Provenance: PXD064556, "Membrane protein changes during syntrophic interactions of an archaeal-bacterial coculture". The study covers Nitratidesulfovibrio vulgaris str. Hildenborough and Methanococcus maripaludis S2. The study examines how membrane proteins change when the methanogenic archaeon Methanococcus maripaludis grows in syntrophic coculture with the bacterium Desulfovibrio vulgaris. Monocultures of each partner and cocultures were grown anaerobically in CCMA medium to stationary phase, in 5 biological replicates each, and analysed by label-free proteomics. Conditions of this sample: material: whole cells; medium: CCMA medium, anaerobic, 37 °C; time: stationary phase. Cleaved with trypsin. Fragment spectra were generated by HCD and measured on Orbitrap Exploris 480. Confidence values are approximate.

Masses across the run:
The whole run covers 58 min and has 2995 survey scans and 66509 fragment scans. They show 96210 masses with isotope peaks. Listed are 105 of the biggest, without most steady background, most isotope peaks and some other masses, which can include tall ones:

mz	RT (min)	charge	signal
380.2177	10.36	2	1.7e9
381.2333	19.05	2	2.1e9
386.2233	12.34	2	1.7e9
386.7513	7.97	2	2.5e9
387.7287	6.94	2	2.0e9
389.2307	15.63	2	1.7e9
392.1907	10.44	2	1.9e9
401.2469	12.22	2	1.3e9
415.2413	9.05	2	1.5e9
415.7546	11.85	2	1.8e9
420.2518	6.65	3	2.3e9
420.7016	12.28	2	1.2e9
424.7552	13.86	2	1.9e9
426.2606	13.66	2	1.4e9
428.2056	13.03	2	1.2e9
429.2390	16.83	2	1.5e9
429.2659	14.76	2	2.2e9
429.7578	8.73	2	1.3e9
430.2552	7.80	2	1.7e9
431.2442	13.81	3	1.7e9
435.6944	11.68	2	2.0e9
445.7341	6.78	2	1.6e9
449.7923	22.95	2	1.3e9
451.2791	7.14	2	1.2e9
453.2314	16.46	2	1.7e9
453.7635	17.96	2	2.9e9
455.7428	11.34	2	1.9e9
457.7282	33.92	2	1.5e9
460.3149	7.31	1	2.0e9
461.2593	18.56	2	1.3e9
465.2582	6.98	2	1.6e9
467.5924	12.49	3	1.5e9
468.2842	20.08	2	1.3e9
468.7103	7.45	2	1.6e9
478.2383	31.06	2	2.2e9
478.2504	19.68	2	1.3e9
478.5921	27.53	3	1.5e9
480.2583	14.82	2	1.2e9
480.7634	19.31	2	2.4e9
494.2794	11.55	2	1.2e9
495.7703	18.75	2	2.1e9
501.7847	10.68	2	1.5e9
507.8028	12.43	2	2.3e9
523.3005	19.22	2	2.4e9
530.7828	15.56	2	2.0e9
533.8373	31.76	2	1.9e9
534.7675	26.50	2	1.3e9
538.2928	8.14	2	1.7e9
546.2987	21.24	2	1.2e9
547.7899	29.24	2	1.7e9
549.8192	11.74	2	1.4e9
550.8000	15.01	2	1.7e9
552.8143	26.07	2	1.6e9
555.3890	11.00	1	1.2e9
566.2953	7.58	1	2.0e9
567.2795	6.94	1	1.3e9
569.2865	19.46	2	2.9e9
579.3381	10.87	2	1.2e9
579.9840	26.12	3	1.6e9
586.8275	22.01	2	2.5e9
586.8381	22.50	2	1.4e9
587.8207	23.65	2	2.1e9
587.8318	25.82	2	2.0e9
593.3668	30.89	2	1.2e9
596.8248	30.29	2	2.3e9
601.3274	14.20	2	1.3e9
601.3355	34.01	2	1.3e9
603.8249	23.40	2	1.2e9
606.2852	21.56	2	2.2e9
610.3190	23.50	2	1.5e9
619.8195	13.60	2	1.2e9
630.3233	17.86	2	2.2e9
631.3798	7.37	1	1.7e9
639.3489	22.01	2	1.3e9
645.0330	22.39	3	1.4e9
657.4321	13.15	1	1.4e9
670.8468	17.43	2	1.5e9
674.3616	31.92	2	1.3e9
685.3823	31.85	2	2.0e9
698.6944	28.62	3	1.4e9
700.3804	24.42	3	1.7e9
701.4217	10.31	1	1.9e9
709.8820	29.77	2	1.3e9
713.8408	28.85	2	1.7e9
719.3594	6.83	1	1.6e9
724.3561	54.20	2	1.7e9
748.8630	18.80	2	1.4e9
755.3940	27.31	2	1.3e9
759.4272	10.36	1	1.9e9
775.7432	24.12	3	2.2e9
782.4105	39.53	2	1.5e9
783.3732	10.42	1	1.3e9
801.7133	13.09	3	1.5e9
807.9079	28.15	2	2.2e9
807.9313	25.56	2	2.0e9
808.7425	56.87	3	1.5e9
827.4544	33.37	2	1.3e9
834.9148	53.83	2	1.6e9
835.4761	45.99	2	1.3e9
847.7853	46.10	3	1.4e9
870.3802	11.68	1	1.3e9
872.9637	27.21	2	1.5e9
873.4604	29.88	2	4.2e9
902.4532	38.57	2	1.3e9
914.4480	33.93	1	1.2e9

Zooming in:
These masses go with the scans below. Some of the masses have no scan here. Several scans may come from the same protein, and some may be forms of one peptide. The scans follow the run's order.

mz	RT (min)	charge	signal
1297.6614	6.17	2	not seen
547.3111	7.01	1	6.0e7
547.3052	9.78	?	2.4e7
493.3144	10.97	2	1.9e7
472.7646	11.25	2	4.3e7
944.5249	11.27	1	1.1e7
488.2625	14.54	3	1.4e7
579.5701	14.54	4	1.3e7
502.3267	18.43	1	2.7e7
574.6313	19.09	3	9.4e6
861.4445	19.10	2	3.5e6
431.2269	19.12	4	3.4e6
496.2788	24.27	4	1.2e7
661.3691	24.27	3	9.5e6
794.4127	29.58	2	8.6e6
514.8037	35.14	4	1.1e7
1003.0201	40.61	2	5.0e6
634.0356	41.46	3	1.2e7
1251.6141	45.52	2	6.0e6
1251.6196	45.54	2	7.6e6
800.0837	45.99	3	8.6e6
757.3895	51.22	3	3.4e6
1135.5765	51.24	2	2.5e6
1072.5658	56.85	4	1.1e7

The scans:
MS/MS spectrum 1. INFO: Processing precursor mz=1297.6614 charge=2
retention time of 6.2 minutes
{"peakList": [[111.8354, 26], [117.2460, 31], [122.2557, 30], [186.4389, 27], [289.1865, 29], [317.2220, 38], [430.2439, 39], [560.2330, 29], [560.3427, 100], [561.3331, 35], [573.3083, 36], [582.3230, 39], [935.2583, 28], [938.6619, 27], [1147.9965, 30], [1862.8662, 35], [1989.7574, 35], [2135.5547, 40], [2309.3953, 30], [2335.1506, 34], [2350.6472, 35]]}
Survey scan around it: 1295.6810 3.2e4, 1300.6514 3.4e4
Best match: unknown

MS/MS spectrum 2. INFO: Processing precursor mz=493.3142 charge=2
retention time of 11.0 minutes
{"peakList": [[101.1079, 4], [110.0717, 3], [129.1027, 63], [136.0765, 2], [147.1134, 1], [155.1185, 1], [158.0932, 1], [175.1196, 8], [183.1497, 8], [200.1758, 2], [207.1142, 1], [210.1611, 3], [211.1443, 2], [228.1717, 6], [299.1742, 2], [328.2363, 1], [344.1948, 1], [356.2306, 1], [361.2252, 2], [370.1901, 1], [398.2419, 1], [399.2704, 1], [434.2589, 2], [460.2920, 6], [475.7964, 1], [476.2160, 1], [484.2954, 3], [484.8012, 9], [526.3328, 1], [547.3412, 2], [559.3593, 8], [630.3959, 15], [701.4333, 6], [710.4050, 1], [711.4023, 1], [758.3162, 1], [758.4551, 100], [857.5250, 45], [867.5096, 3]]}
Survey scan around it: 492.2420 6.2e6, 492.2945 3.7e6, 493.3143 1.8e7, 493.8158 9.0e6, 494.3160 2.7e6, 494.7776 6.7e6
Best match: KVGAAVVSVR, probability 0.99
Protein: Related to iron-sulfur flavoprotein of Methanosarcina thermophila (MMP0614, Q6LZL1, Methanococcus maripaludis)
Labelled peaks: [(101.1079, "a1"), (158.0932, "y1-NH3"), (175.1196, "y1"), (200.1758, "a2"), (210.1611, "b2-H2O"), (211.1443, "b2-NH3"), (228.1717, "b2"), (299.1742, "internal VGAA"), (328.2363, "a4"), (344.1948, "y3-NH3"), (356.2306, "b4"), (361.2252, "y3"), (460.2920, "y4"), (484.8012, "p-NH3++"), (526.3328, "b6"), (559.3593, "y5"), (630.3959, "y6"), (701.4333, "y7"), (758.4551, "y8"), (857.5250, "y9")]

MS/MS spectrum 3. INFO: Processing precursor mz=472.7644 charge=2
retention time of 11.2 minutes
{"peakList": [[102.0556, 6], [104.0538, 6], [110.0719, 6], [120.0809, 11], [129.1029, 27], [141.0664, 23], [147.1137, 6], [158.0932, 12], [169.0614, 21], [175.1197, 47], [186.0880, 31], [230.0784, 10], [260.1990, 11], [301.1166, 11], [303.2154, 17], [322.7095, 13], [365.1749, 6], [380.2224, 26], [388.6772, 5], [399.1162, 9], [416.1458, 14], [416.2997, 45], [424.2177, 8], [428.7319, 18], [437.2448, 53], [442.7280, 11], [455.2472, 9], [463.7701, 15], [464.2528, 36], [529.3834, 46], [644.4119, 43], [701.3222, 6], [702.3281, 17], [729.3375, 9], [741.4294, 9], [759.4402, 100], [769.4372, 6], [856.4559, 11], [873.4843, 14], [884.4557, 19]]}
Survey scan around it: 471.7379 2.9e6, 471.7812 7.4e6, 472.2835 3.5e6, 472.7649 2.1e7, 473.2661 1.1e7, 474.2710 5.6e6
Best match: ANDDILKR, probability 0.99
Protein: Related to iron-sulfur flavoprotein of Methanosarcina thermophila (MMP0614, Q6LZL1, Methanococcus maripaludis)
Labelled peaks: [(158.0932, "a2"), (169.0614, "b2-NH3"), (175.1197, "y1"), (186.0880, "b2"), (230.0784, "internal ND"), (301.1166, "b3"), (303.2154, "y2"), (322.7095, "y5++"), (380.2224, "y6++"), (399.1162, "b4-NH3"), (416.1458, "b4"), (416.2997, "y3"), (428.7319, "y7-NH3++"), (437.2448, "y7++"), (464.2528, "p-NH3++"), (529.3834, "y4"), (644.4119, "y5"), (741.4294, "y6-H2O"), (759.4402, "y6"), (856.4559, "y7-NH3"), (873.4843, "y7")]

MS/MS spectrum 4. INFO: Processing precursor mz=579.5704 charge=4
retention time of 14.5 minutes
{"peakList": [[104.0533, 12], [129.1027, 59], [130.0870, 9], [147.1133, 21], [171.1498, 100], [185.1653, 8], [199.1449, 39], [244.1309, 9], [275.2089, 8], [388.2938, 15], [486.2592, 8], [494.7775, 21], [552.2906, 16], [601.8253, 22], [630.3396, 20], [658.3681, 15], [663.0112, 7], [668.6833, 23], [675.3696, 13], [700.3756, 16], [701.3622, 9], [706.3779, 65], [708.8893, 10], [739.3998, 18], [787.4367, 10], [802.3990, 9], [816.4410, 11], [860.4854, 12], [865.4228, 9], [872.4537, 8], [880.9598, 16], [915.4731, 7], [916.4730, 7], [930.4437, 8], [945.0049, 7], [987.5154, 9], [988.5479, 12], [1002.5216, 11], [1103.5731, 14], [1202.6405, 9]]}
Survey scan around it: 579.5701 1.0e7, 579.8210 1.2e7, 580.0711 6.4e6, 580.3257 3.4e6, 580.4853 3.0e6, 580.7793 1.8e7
Best match: unknown

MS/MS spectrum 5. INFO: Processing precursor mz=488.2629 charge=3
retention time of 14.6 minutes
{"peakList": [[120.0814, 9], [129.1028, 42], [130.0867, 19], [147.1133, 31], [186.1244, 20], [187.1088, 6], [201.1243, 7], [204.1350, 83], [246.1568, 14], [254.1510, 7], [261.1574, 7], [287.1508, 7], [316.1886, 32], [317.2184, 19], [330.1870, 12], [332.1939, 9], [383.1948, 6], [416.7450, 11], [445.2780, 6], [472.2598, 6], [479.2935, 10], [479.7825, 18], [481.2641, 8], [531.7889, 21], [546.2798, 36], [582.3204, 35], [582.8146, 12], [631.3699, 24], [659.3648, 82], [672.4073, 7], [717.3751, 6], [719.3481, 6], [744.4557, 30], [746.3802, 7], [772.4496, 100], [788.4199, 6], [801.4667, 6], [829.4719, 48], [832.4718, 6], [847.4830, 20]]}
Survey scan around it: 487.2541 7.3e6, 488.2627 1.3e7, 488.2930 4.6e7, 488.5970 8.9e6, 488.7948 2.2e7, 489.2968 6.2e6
Best match: EGITTEHIHIAGGK, probability 0.99
Protein: Related to iron-sulfur flavoprotein of Methanosarcina thermophila (MMP0614, Q6LZL1, Methanococcus maripaludis)
Labelled peaks: [(129.1028, "y1-H2O"), (130.0867, "y1-NH3"), (147.1133, "y1"), (186.1244, "y2-H2O"), (187.1088, "y2-NH3"), (204.1350, "y2"), (261.1574, "y3"), (316.1886, "internal ITT"), (332.1939, "y4"), (383.1948, "b4-H2O"), (416.7450, "y8++"), (445.2780, "y5"), (472.2598, "y9-H2O++"), (481.2641, "y9++"), (531.7889, "y10++"), (582.3204, "y11++"), (832.4718, "y8")]
Apparently also in the isolation window: FRQNLLGK, 2+, precursor 488.29. Ions: y3 317.2184, b4 546.2798, b5 659.3648, y6 672.4073, b6 772.4496, b7 829.4719

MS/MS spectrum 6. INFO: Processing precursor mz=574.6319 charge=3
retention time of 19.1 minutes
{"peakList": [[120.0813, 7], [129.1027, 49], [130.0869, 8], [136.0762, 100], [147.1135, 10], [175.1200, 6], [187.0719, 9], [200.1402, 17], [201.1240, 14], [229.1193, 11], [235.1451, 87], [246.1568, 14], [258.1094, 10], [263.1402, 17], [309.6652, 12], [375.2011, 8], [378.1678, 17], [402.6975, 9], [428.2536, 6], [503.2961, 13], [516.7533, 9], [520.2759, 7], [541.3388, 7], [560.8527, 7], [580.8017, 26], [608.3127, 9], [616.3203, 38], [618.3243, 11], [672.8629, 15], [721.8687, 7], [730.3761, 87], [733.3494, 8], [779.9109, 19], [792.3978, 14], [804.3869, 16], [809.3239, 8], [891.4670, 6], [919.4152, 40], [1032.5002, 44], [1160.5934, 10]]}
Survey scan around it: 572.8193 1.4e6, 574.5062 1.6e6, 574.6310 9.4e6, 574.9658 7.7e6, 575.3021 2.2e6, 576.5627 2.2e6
Best match: YVDIAKLDADDKEAR, probability 0.99
Protein: Lipoprotein, NLP/P60 family (DVU_0896, Q72DN3, Nitratidesulfovibrio vulgaris)
Labelled peaks: [(136.0762, "imm Y"), (175.1200, "y1"), (187.0719, "internal DA"), (200.1402, "internal AK"), (201.1240, "internal DI-CO"), (229.1193, "internal DI"), (235.1451, "a2"), (246.1568, "y2"), (263.1402, "b2"), (309.6652, "y5++"), (375.2011, "y3"), (378.1678, "b3"), (402.6975, "y7++"), (428.2536, "internal DIAK"), (503.2961, "y4"), (516.7533, "y9++"), (520.2759, "y14+++"), (580.8017, "y10++"), (616.3203, "y11++"), (618.3243, "y5"), (672.8629, "y12++"), (721.8687, "y13-NH3++"), (730.3761, "y13++"), (733.3494, "y6"), (779.9109, "y14++"), (804.3869, "y7"), (919.4152, "y8"), (1032.5002, "y9"), (1160.5934, "y10")]

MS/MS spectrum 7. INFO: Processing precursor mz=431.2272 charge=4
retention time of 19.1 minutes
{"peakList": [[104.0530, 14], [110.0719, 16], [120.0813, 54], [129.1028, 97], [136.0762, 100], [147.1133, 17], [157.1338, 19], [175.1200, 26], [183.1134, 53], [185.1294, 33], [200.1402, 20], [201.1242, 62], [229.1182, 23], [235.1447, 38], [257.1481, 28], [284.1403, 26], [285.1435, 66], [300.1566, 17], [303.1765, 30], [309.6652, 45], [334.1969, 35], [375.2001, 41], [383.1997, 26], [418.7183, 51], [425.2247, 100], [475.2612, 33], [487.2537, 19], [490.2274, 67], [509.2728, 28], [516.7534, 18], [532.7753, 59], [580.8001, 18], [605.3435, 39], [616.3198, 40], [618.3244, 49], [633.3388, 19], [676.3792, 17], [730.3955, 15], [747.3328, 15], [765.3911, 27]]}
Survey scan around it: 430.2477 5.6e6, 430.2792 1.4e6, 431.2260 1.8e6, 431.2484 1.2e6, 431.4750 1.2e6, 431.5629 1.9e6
Same neutral mass as scan 6, in a different charge state and at about the same time. The peaks in common include that scan's y1, y3, y5, y5++, y9++, y10++ and y11++.
Best match: YVDIAKLDADDKEAR, probability 0.98
Protein: Lipoprotein, NLP/P60 family (DVU_0896, Q72DN3, Nitratidesulfovibrio vulgaris)
Labelled peaks: [(136.0762, "imm Y"), (175.1200, "y1"), (235.1447, "a2"), (300.1566, "internal DIA"), (309.6652, "y5++"), (375.2001, "y3"), (487.2537, "y13+++"), (516.7534, "y9++"), (580.8001, "y10++"), (616.3198, "y11++"), (618.3244, "y5")]

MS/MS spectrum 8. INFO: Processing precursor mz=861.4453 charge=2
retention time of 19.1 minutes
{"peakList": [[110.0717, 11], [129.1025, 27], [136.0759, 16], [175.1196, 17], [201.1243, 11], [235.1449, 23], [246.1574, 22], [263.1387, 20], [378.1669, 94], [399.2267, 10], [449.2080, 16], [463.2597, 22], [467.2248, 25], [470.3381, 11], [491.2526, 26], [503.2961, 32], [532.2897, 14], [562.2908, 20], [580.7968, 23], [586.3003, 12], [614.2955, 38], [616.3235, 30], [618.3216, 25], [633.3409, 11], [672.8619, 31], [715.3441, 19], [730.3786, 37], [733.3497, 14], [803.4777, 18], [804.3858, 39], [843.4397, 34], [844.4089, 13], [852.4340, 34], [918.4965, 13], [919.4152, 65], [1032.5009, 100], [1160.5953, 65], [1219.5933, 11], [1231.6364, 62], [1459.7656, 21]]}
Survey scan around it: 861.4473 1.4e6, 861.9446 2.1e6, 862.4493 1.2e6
Same neutral mass as scan 6, at another charge and at about the same time. Recurring here: that scan's y7, y8, y9, y10, y10++, y11++, y12++ and y13++.
Best match: YVDIAKLDADDKEAR, probability 0.99
Protein: Lipoprotein, NLP/P60 family (DVU_0896, Q72DN3, Nitratidesulfovibrio vulgaris)
Labelled peaks: [(136.0759, "imm Y"), (175.1196, "y1"), (235.1449, "a2"), (246.1574, "y2"), (263.1387, "b2"), (378.1669, "b3"), (399.2267, "internal VDIA"), (463.2597, "a4"), (491.2526, "b4"), (503.2961, "y4"), (562.2908, "b5"), (580.7968, "y10++"), (616.3235, "y11++"), (618.3216, "y5"), (672.8619, "y12++"), (715.3441, "y6-H2O"), (730.3786, "y13++"), (733.3497, "y6"), (803.4777, "b7"), (804.3858, "y7"), (852.4340, "p-H2O++"), (918.4965, "b8"), (919.4152, "y8"), (1032.5009, "y9"), (1160.5953, "y10"), (1219.5933, "b11"), (1231.6364, "y11")]

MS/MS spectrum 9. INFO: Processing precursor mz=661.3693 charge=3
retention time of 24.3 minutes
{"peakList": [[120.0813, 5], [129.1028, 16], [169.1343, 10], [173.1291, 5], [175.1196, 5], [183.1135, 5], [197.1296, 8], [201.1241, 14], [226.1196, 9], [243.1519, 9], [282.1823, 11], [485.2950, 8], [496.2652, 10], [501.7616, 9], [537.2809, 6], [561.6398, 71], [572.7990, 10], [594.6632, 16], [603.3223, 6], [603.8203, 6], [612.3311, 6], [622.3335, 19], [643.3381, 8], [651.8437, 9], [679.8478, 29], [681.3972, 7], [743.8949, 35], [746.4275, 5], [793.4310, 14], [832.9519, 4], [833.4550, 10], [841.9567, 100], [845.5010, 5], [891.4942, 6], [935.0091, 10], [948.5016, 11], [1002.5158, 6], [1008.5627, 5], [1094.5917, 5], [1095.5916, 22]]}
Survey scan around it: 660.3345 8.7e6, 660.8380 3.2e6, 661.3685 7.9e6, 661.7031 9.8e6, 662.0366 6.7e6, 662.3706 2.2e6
Best match: ISVPVKDVAAPFGTDGRPR, probability 0.99
Protein: Lipoprotein, NLP/P60 family (DVU_0896, Q72DN3, Nitratidesulfovibrio vulgaris)
Labelled peaks: [(120.0813, "imm F"), (169.1343, "internal VP-CO"), (173.1291, "a2"), (175.1196, "y1"), (183.1135, "b2-H2O"), (197.1296, "internal VP"), (201.1241, "b2"), (243.1519, "y4++"), (282.1823, "b3-H2O"), (485.2950, "y4"), (501.7616, "y9++"), (537.2809, "y10++"), (561.6398, "y16+++"), (572.7990, "y11++"), (594.6632, "y17+++"), (622.3335, "y12++"), (679.8478, "y13++"), (743.8949, "y14++"), (793.4310, "y15++"), (832.9519, "y16-H2O++"), (841.9567, "y16++"), (891.4942, "y17++"), (935.0091, "y18++"), (1002.5158, "y9")]

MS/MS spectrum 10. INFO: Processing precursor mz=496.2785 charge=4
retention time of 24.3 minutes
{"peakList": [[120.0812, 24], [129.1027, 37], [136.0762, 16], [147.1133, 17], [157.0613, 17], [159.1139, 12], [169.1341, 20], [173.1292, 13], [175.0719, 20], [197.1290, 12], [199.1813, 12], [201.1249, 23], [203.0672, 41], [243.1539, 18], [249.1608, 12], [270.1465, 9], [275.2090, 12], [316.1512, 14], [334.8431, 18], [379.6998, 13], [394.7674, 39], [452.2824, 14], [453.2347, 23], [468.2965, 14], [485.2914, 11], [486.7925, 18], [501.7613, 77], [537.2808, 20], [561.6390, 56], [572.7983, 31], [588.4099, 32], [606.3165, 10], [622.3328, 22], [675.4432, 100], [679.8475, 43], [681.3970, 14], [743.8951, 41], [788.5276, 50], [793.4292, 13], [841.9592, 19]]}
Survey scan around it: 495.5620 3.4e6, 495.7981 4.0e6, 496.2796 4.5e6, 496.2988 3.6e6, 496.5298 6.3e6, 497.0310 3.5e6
The same neutral mass as scan 9, at another charge and at about the same time. Shared peaks include scan 9's y10++, y11++, y12++, y13++, y14++, y15++, y16++ and y16+++.
Best match: ISVPVKDVAAPFGTDGRPR, probability 0.99
Protein: Lipoprotein, NLP/P60 family (DVU_0896, Q72DN3, Nitratidesulfovibrio vulgaris)
Labelled peaks: [(120.0812, "imm F"), (169.1341, "internal VP-CO"), (173.1292, "a2"), (197.1290, "internal VP"), (201.1249, "b2"), (243.1539, "y4++"), (334.8431, "y9+++"), (379.6998, "y7++"), (453.2347, "y8++"), (485.2914, "y4"), (501.7613, "y9++"), (537.2808, "y10++"), (561.6390, "y16+++"), (572.7983, "y11++"), (622.3328, "y12++"), (679.8475, "y13++"), (743.8951, "y14++"), (793.4292, "y15++"), (841.9592, "y16++")]

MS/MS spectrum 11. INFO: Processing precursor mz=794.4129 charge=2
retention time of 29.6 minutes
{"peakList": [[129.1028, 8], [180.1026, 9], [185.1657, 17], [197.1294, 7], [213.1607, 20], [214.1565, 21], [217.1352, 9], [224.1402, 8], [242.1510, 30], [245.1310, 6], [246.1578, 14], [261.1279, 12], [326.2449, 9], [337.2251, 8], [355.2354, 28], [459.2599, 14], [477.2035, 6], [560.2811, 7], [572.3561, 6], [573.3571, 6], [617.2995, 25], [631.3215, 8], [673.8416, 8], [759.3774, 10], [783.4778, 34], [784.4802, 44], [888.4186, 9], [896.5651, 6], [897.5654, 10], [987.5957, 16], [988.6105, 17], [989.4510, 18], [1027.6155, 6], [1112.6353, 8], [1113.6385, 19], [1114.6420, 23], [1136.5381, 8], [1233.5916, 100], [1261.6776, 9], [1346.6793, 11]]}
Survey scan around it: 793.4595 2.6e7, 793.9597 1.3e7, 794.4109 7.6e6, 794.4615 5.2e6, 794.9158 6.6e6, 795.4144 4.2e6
Best match: QLLPFTEQAAQDAR, probability 0.99
Protein: Lipoprotein, NLP/P60 family (DVU_0896, Q72DN3, Nitratidesulfovibrio vulgaris)
Labelled peaks: [(214.1565, "a2"), (217.1352, "internal PF-CO"), (224.1402, "b2-H2O"), (242.1510, "b2"), (245.1310, "internal PF"), (246.1578, "y2"), (337.2251, "b3-H2O"), (355.2354, "b3"), (459.2599, "internal LPFT"), (560.2811, "y5"), (617.2995, "y11++"), (631.3215, "y6"), (673.8416, "y12++"), (759.3774, "y7"), (888.4186, "y8"), (1136.5381, "y10"), (1233.5916, "y11"), (1346.6793, "y12")]
Apparently also in the isolation window: VILM[Oxidation]SEIPANAVLAK, 2+, precursor 792.96. Ions: b2 213.1607, b3 326.2449, y8 783.4778, y9 896.5651, y11 1112.6353

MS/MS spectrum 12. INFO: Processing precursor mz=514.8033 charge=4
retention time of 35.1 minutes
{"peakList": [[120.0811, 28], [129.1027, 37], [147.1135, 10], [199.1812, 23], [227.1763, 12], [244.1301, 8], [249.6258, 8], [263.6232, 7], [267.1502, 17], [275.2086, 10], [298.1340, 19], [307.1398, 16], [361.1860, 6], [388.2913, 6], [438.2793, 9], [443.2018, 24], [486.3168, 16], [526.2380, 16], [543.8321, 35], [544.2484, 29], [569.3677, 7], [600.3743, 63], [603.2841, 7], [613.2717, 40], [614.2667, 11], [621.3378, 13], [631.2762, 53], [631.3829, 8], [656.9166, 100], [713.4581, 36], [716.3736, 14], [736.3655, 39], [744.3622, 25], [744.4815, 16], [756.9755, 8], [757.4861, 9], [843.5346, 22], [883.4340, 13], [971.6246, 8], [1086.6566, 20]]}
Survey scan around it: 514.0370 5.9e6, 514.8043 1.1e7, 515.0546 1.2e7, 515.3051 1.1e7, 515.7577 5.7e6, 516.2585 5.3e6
Best match: RDGNTSILIDKVLNELKK, probability 0.99
Protein: Related to iron-sulfur flavoprotein of Methanosarcina thermophila (MMP0614, Q6LZL1, Methanococcus maripaludis)
Labelled peaks: [(129.1027, "y1-H2O"), (147.1135, "y1"), (199.1812, "internal IL-CO"), (227.1763, "internal IL"), (244.1301, "internal DK"), (263.6232, "b5-H2O++"), (275.2086, "y2"), (307.1398, "b6-H2O++"), (388.2913, "y3"), (438.2793, "y11+++"), (443.2018, "b4"), (486.3168, "y8++"), (526.2380, "b5-H2O"), (543.8321, "y9++"), (544.2484, "b5"), (600.3743, "y10++"), (603.2841, "a6"), (613.2717, "b6-H2O"), (631.2762, "b6"), (631.3829, "y5"), (656.9166, "y11++"), (713.4581, "y12++"), (716.3736, "a7"), (744.3622, "b7"), (756.9755, "y13++"), (843.5346, "y7"), (971.6246, "y8"), (1086.6566, "y9")]
Apparently also in the isolation window: FFDFIGER, 2+, precursor 515.76. Ions: y3 361.1860, y5 621.3378, y6 736.3655, y7 883.4340

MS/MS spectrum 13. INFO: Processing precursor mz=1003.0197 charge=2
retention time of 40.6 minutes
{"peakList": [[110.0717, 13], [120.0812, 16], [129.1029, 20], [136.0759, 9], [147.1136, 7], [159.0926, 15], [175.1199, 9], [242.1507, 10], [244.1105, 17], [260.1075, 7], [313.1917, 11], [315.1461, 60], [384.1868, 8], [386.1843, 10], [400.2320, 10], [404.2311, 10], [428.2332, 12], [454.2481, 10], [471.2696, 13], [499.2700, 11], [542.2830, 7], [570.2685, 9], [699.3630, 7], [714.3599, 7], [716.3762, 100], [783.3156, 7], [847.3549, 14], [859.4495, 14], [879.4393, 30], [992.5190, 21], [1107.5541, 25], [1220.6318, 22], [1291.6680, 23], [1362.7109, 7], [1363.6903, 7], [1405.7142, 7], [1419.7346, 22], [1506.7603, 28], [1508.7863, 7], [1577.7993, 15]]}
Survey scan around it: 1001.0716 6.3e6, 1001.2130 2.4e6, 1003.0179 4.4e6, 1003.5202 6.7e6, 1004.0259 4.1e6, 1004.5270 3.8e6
Best match: WGALASGAALDLYPSQAWK, probability 0.99
Protein: Lipoprotein, NLP/P60 family (DVU_0896, Q72DN3, Nitratidesulfovibrio vulgaris)
Labelled peaks: [(129.1029, "y1-H2O"), (136.0759, "imm Y"), (147.1136, "y1"), (159.0926, "imm W"), (242.1507, "internal GAL"), (244.1105, "b2"), (315.1461, "b3"), (384.1868, "internal PSQA"), (386.1843, "internal QAW"), (404.2311, "y3"), (428.2332, "b4"), (471.2696, "a5"), (499.2700, "b5"), (570.2685, "internal PSQAW"), (714.3599, "b8"), (716.3762, "y6"), (879.4393, "y7"), (992.5190, "y8"), (1107.5541, "y9"), (1220.6318, "y10"), (1291.6680, "y11"), (1362.7109, "y12"), (1419.7346, "y13"), (1506.7603, "y14"), (1577.7993, "y15")]

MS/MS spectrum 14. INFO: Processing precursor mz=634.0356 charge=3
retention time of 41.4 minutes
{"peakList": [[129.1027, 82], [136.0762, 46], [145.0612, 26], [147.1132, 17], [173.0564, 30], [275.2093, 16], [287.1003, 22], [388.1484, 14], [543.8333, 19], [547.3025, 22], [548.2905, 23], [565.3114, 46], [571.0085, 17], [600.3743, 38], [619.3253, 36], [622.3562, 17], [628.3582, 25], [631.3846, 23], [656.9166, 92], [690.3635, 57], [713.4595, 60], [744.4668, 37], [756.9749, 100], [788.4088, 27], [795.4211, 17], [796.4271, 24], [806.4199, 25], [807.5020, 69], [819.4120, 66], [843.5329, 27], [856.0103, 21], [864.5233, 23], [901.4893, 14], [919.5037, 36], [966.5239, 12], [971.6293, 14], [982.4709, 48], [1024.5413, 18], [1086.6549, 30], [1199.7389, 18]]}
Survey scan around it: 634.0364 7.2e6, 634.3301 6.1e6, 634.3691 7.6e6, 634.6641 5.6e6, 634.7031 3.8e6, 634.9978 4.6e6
Relative to scan 12, this peptide measures about 156.10 Da lighter. The peaks in common include that scan's y7, y8, y9, y9++, y10++, y11++, y12++ and y13++. Shifted by that mass: that scan's b4 to 287.1003 (b3 here), b5 to 388.1484 (b4 here).
Best match: DGNTSILIDKVLNELKK, probability 0.99
Protein: Related to iron-sulfur flavoprotein of Methanosarcina thermophila (MMP0614, Q6LZL1, Methanococcus maripaludis)
Labelled peaks: [(129.1027, "y1-H2O"), (145.0612, "a2"), (147.1132, "y1"), (173.0564, "b2"), (275.2093, "y2"), (287.1003, "b3"), (388.1484, "b4"), (543.8333, "y9++"), (600.3743, "y10++"), (628.3582, "p-NH3+++"), (631.3846, "y5"), (656.9166, "y11++"), (713.4595, "y12++"), (744.4668, "y6"), (756.9749, "y13++"), (796.4271, "b8-H2O"), (807.5020, "y14++"), (843.5329, "y7"), (856.0103, "y15-NH3++"), (864.5233, "y15++"), (971.6293, "y8"), (1086.6549, "y9"), (1199.7389, "y10")]
Apparently also in the isolation window: HGIGSLPGSLYEAAMELR, 3+, precursor 634.33. Ions: y4 548.2905, b6 565.3114, y5 619.3253, y6 690.3635, b9 806.4199, y7 819.4120, b10 919.5037, y8 982.4709

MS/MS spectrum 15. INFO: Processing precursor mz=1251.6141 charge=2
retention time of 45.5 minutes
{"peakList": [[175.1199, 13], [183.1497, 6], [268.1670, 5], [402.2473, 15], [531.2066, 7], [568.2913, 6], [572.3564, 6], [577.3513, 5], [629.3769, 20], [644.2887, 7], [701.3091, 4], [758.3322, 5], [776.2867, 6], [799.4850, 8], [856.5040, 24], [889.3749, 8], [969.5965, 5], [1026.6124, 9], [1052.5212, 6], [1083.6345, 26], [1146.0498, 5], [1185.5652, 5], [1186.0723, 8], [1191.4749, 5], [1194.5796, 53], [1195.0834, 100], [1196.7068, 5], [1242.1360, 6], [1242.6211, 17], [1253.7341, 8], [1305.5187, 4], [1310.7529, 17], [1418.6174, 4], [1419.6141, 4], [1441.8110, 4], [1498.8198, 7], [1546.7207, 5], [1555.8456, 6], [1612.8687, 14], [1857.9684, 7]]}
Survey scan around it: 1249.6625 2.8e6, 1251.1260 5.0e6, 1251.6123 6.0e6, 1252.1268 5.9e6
Best match: IPGMGGMGGMGGGMGGLGGLGGLGGLGGLR via the M+1 peak, probability 0.90
Labelled peaks: [(175.1199, "y1"), (183.1497, "a2"), (268.1670, "b3"), (402.2473, "y4"), (531.2066, "internal PGMGGM"), (572.3564, "y6"), (629.3769, "y7"), (644.2887, "b7"), (701.3091, "b8"), (758.3322, "b9"), (799.4850, "y9"), (856.5040, "y10"), (889.3749, "b10"), (969.5965, "y11"), (1026.6124, "y12"), (1083.6345, "y13"), (1146.0498, "y28++"), (1186.0723, "y29-NH3++"), (1191.4749, "b14"), (1194.5796, "y29++"), (1195.0834, "y29++ isotope"), (1196.7068, "y14"), (1242.6211, "p-NH3++"), (1253.7341, "y15"), (1305.5187, "b16"), (1310.7529, "y16"), (1418.6174, "b17"), (1419.6141, "b17 isotope"), (1441.8110, "y17"), (1498.8198, "y18"), (1555.8456, "y19"), (1612.8687, "y20"), (1857.9684, "y23")]

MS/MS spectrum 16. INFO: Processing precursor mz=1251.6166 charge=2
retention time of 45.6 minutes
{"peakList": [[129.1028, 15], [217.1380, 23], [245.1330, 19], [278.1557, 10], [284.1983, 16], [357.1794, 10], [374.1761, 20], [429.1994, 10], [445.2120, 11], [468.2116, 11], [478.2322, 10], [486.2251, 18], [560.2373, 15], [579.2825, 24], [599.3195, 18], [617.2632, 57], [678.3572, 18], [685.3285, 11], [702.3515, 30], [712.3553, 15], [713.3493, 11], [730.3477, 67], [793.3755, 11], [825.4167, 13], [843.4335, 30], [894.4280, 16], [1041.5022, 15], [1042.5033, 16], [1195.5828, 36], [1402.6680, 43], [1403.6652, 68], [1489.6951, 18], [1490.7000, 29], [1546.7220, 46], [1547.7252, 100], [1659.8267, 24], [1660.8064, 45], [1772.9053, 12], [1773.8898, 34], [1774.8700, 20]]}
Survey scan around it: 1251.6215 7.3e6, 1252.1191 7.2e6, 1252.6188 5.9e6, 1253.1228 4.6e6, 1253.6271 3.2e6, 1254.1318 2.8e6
Best match: MIEADGIILGSPTYFTDVTAEMK, probability 0.99
Protein: Related to iron-sulfur flavoprotein of Methanosarcina thermophila (MMP0614, Q6LZL1, Methanococcus maripaludis)
Labelled peaks: [(129.1028, "y1-H2O"), (217.1380, "a2"), (245.1330, "b2"), (278.1557, "y2"), (284.1983, "internal GII"), (357.1794, "internal ADGI"), (374.1761, "b3"), (429.1994, "internal IEAD"), (445.2120, "b4"), (478.2322, "y4"), (560.2373, "b5"), (579.2825, "y5"), (617.2632, "b6"), (678.3572, "y6"), (702.3515, "a7"), (730.3477, "b7"), (793.3755, "y7"), (825.4167, "b8-H2O"), (843.4335, "b8"), (894.4280, "y8"), (1041.5022, "y9"), (1042.5033, "y9 isotope"), (1402.6680, "y12"), (1403.6652, "y12 isotope"), (1489.6951, "y13"), (1490.7000, "y13 isotope"), (1546.7220, "y14"), (1772.9053, "y16")]

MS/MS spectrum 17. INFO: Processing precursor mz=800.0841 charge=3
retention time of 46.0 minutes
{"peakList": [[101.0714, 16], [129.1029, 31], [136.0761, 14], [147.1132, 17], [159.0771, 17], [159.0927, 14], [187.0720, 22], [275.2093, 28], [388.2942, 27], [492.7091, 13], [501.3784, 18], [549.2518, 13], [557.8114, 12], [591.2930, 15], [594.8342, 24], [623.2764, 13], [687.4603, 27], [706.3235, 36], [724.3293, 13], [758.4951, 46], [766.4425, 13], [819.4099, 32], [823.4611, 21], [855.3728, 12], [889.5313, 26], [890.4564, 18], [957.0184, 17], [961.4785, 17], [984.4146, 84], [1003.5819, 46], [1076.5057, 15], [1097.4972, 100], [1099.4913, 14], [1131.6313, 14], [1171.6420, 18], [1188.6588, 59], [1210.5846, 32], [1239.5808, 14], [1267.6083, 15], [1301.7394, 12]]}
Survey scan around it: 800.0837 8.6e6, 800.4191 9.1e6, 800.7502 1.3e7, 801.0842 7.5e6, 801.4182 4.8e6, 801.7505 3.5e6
Best match: DAEGLHTMELLGQNMAWILKK, probability 0.75 or DAEGLHTMELLGQNMAWLLKK, probability 0.25
Protein: Related to iron-sulfur flavoprotein of Methanosarcina thermophila (MMP0614, Q6LZL1, Methanococcus maripaludis)
Labelled peaks under the best match: [(101.0714, "imm Q"), (129.1029, "y1-H2O"), (147.1132, "y1"), (159.0771, "a2"), (159.0927, "imm W"), (187.0720, "b2"), (275.2093, "y2"), (388.2942, "y3"), (492.7091, "b9++"), (501.3784, "y4"), (549.2518, "b10++"), (557.8114, "y9-NH3++"), (594.8342, "y10++"), (623.2764, "b6"), (687.4603, "y5"), (706.3235, "b7-H2O"), (724.3293, "b7"), (758.4951, "y6"), (855.3728, "b8"), (889.5313, "y7"), (957.0184, "y16++"), (984.4146, "b9"), (1003.5819, "y8"), (1097.4972, "b10"), (1131.6313, "y9"), (1171.6420, "y10-NH3"), (1188.6588, "y10"), (1210.5846, "b11"), (1267.6083, "b12"), (1301.7394, "y11")]
Apparently also in the isolation window: APELLLEGPLQYDAAIDMDVAR, 3+, precursor 800.75. Ions: y5 591.2930, b7 766.4425, y7 819.4099, b8 823.4611, y9 961.4785, y10 1076.5057, y11 1239.5808

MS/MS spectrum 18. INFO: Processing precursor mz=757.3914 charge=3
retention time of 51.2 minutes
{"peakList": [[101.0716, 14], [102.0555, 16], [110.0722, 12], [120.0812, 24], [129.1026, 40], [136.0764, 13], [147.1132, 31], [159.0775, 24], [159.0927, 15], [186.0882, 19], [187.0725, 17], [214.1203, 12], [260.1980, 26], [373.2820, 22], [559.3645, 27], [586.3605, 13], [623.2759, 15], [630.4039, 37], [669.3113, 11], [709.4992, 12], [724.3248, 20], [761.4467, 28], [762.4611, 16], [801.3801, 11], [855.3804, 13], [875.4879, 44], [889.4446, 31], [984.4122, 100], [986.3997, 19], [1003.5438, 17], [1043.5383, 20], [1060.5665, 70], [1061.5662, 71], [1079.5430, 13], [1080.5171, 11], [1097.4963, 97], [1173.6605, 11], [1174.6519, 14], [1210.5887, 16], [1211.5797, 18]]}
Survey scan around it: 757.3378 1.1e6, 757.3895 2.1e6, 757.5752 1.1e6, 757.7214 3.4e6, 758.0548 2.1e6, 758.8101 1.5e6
Best match: DAEGLHTMELLGQNMAWILK, probability 0.65 or DAEGLHTMELLGQNMAWLLK, probability 0.25
Protein: Related to iron-sulfur flavoprotein of Methanosarcina thermophila (MMP0614, Q6LZL1, Methanococcus maripaludis)
Labelled peaks under the best match: [(101.0716, "imm Q"), (102.0555, "imm E"), (110.0722, "imm H"), (129.1026, "y1-H2O"), (147.1132, "y1"), (159.0775, "a2"), (159.0927, "imm W"), (186.0882, "internal GQ"), (187.0725, "b2"), (260.1980, "y2"), (373.2820, "y3"), (559.3645, "y4"), (623.2759, "b6"), (630.4039, "y5"), (724.3248, "b7"), (761.4467, "y6"), (855.3804, "b8"), (875.4879, "y7"), (984.4122, "b9"), (1003.5438, "y8"), (1043.5383, "y9-NH3"), (1060.5665, "y9"), (1061.5662, "y9 isotope"), (1097.4963, "b10"), (1173.6605, "y10"), (1210.5887, "b11")]

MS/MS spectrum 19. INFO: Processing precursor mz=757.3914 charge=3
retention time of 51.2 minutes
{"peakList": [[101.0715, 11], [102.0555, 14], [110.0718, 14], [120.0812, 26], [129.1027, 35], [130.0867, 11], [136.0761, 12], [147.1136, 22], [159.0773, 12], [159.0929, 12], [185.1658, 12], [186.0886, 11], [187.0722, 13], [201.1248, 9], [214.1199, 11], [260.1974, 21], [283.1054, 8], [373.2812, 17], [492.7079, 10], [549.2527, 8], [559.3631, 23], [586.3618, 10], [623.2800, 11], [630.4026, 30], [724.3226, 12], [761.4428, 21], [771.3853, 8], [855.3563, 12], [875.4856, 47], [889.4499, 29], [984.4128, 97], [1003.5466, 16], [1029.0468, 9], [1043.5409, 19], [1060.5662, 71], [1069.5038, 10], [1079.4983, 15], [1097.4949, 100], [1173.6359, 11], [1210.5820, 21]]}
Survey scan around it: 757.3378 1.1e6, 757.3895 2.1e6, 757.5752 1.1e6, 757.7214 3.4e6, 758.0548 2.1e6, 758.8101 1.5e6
Best match: DAEGLHTMELLGQNMAWILK, probability 0.65 or DAEGLHTMELLGQNMAWLLK, probability 0.25
Protein: Related to iron-sulfur flavoprotein of Methanosarcina thermophila (MMP0614, Q6LZL1, Methanococcus maripaludis)
Labelled peaks under the best match: [(101.0715, "imm Q"), (102.0555, "imm E"), (110.0718, "imm H"), (129.1027, "y1-H2O"), (130.0867, "y1-NH3"), (147.1136, "y1"), (159.0773, "a2"), (159.0929, "imm W"), (186.0886, "internal GQ"), (187.0722, "b2"), (260.1974, "y2"), (373.2812, "y3"), (492.7079, "b9++"), (549.2527, "b10++"), (559.3631, "y4"), (623.2800, "b6"), (630.4026, "y5"), (724.3226, "b7"), (761.4428, "y6"), (875.4856, "y7"), (984.4128, "b9"), (1003.5466, "y8"), (1043.5409, "y9-NH3"), (1060.5662, "y9"), (1069.5038, "a10"), (1079.4983, "b10-H2O"), (1097.4949, "b10"), (1210.5820, "b11")]

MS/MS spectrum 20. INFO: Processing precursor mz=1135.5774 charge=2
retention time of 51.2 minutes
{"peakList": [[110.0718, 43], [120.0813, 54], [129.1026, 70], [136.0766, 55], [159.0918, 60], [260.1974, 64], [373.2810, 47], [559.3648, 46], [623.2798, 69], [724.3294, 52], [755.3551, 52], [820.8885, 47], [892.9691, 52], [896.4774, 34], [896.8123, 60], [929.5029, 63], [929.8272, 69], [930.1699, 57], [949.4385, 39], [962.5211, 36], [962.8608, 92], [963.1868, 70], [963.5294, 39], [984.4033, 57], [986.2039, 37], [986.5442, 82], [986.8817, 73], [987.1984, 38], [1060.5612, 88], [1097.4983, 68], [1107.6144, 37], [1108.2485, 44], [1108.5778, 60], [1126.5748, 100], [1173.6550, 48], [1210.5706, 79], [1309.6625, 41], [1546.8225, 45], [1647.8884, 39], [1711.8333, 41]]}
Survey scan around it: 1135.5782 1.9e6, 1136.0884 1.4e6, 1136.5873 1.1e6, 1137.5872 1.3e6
Best match: DAEGLHTMELLGQNMAWILK, probability 0.75 or DAEGLHTMELLGQNMAWLLK, probability 0.25
Protein: Related to iron-sulfur flavoprotein of Methanosarcina thermophila (MMP0614, Q6LZL1, Methanococcus maripaludis)
Labelled peaks under the best match: [(110.0718, "imm H"), (129.1026, "y1-H2O"), (159.0918, "imm W"), (260.1974, "y2"), (373.2810, "y3"), (559.3648, "y4"), (623.2798, "b6"), (724.3294, "b7"), (755.3551, "b14++"), (820.8885, "b15++"), (892.9691, "y15++"), (949.4385, "b17++"), (984.4033, "b9"), (1060.5612, "y9"), (1097.4983, "b10"), (1126.5748, "p-H2O++"), (1173.6550, "y10"), (1210.5706, "b11"), (1546.8225, "y13"), (1647.8884, "y14")]

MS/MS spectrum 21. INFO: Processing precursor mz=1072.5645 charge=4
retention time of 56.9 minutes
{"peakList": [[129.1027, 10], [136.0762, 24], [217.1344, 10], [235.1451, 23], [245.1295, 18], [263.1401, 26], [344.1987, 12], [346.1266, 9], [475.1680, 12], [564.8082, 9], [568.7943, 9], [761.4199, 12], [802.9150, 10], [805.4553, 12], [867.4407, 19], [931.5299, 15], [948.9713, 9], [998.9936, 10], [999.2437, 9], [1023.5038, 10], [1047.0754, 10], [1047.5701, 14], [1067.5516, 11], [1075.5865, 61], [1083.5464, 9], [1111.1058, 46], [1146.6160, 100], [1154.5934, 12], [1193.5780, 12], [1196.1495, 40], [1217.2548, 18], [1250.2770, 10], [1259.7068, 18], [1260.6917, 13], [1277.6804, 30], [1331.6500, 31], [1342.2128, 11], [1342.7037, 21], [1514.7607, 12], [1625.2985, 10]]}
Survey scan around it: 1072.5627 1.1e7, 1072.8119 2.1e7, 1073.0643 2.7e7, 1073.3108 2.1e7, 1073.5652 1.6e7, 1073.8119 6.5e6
Best match: no peptide assigned

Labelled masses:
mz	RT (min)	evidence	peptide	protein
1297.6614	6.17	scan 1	unknown	-
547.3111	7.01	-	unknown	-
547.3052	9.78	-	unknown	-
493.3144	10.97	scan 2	KVGAAVVSVR	Related to iron-sulfur flavoprotein of Methanosarcina thermophila (Q6LZL1)
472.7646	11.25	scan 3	ANDDILKR	Related to iron-sulfur flavoprotein of Methanosarcina thermophila (Q6LZL1)
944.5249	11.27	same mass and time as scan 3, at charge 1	ANDDILKR	Related to iron-sulfur flavoprotein of Methanosarcina thermophila (Q6LZL1)
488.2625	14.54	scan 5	EGITTEHIHIAGGK	Related to iron-sulfur flavoprotein of Methanosarcina thermophila (Q6LZL1)
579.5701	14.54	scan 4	unknown	-
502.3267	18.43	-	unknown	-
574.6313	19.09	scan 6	YVDIAKLDADDKEAR	Lipoprotein, NLP/P60 family (Q72DN3)
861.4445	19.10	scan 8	YVDIAKLDADDKEAR	Lipoprotein, NLP/P60 family (Q72DN3)
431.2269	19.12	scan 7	YVDIAKLDADDKEAR	Lipoprotein, NLP/P60 family (Q72DN3)
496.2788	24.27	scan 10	ISVPVKDVAAPFGTDGRPR	Lipoprotein, NLP/P60 family (Q72DN3)
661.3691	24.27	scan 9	ISVPVKDVAAPFGTDGRPR	Lipoprotein, NLP/P60 family (Q72DN3)
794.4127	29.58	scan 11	QLLPFTEQAAQDAR	Lipoprotein, NLP/P60 family (Q72DN3)
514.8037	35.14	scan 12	RDGNTSILIDKVLNELKK	Related to iron-sulfur flavoprotein of Methanosarcina thermophila (Q6LZL1)
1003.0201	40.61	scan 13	WGALASGAALDLYPSQAWK	Lipoprotein, NLP/P60 family (Q72DN3)
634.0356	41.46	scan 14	DGNTSILIDKVLNELKK	Related to iron-sulfur flavoprotein of Methanosarcina thermophila (Q6LZL1)
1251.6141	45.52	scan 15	IPGMGGMGGMGGGMGGLGGLGGLGGLGGLR via the M+1 peak	-
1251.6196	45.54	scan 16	MIEADGIILGSPTYFTDVTAEMK	Related to iron-sulfur flavoprotein of Methanosarcina thermophila (Q6LZL1)
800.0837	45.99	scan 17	DAEGLHTMELLGQNMAWILKK (I or L uncertain)	Related to iron-sulfur flavoprotein of Methanosarcina thermophila (Q6LZL1)
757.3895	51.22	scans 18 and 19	DAEGLHTMELLGQNMAWILK (I or L uncertain)	Related to iron-sulfur flavoprotein of Methanosarcina thermophila (Q6LZL1)
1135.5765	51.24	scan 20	DAEGLHTMELLGQNMAWILK (I or L uncertain)	Related to iron-sulfur flavoprotein of Methanosarcina thermophila (Q6LZL1)
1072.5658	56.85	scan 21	unknown	-

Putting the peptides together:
- Scans 2, 3, 5, 12, 14, 16, 17, 18, 19 and 20: 8 peptides of Related to iron-sulfur flavoprotein of Methanosarcina thermophila (MMP0614, Q6LZL1, Methanococcus maripaludis). These scans cover residues 12-43, 75-97, 109-126 and 168-188 of its 191 residues.
- Scans 6, 7, 8, 9, 10, 11 and 13: 4 peptides of Lipoprotein, NLP/P60 family (DVU_0896, Q72DN3, Nitratidesulfovibrio vulgaris). These scans cover residues 70-83, 97-115, 129-147 and 361-375 of its 464 residues.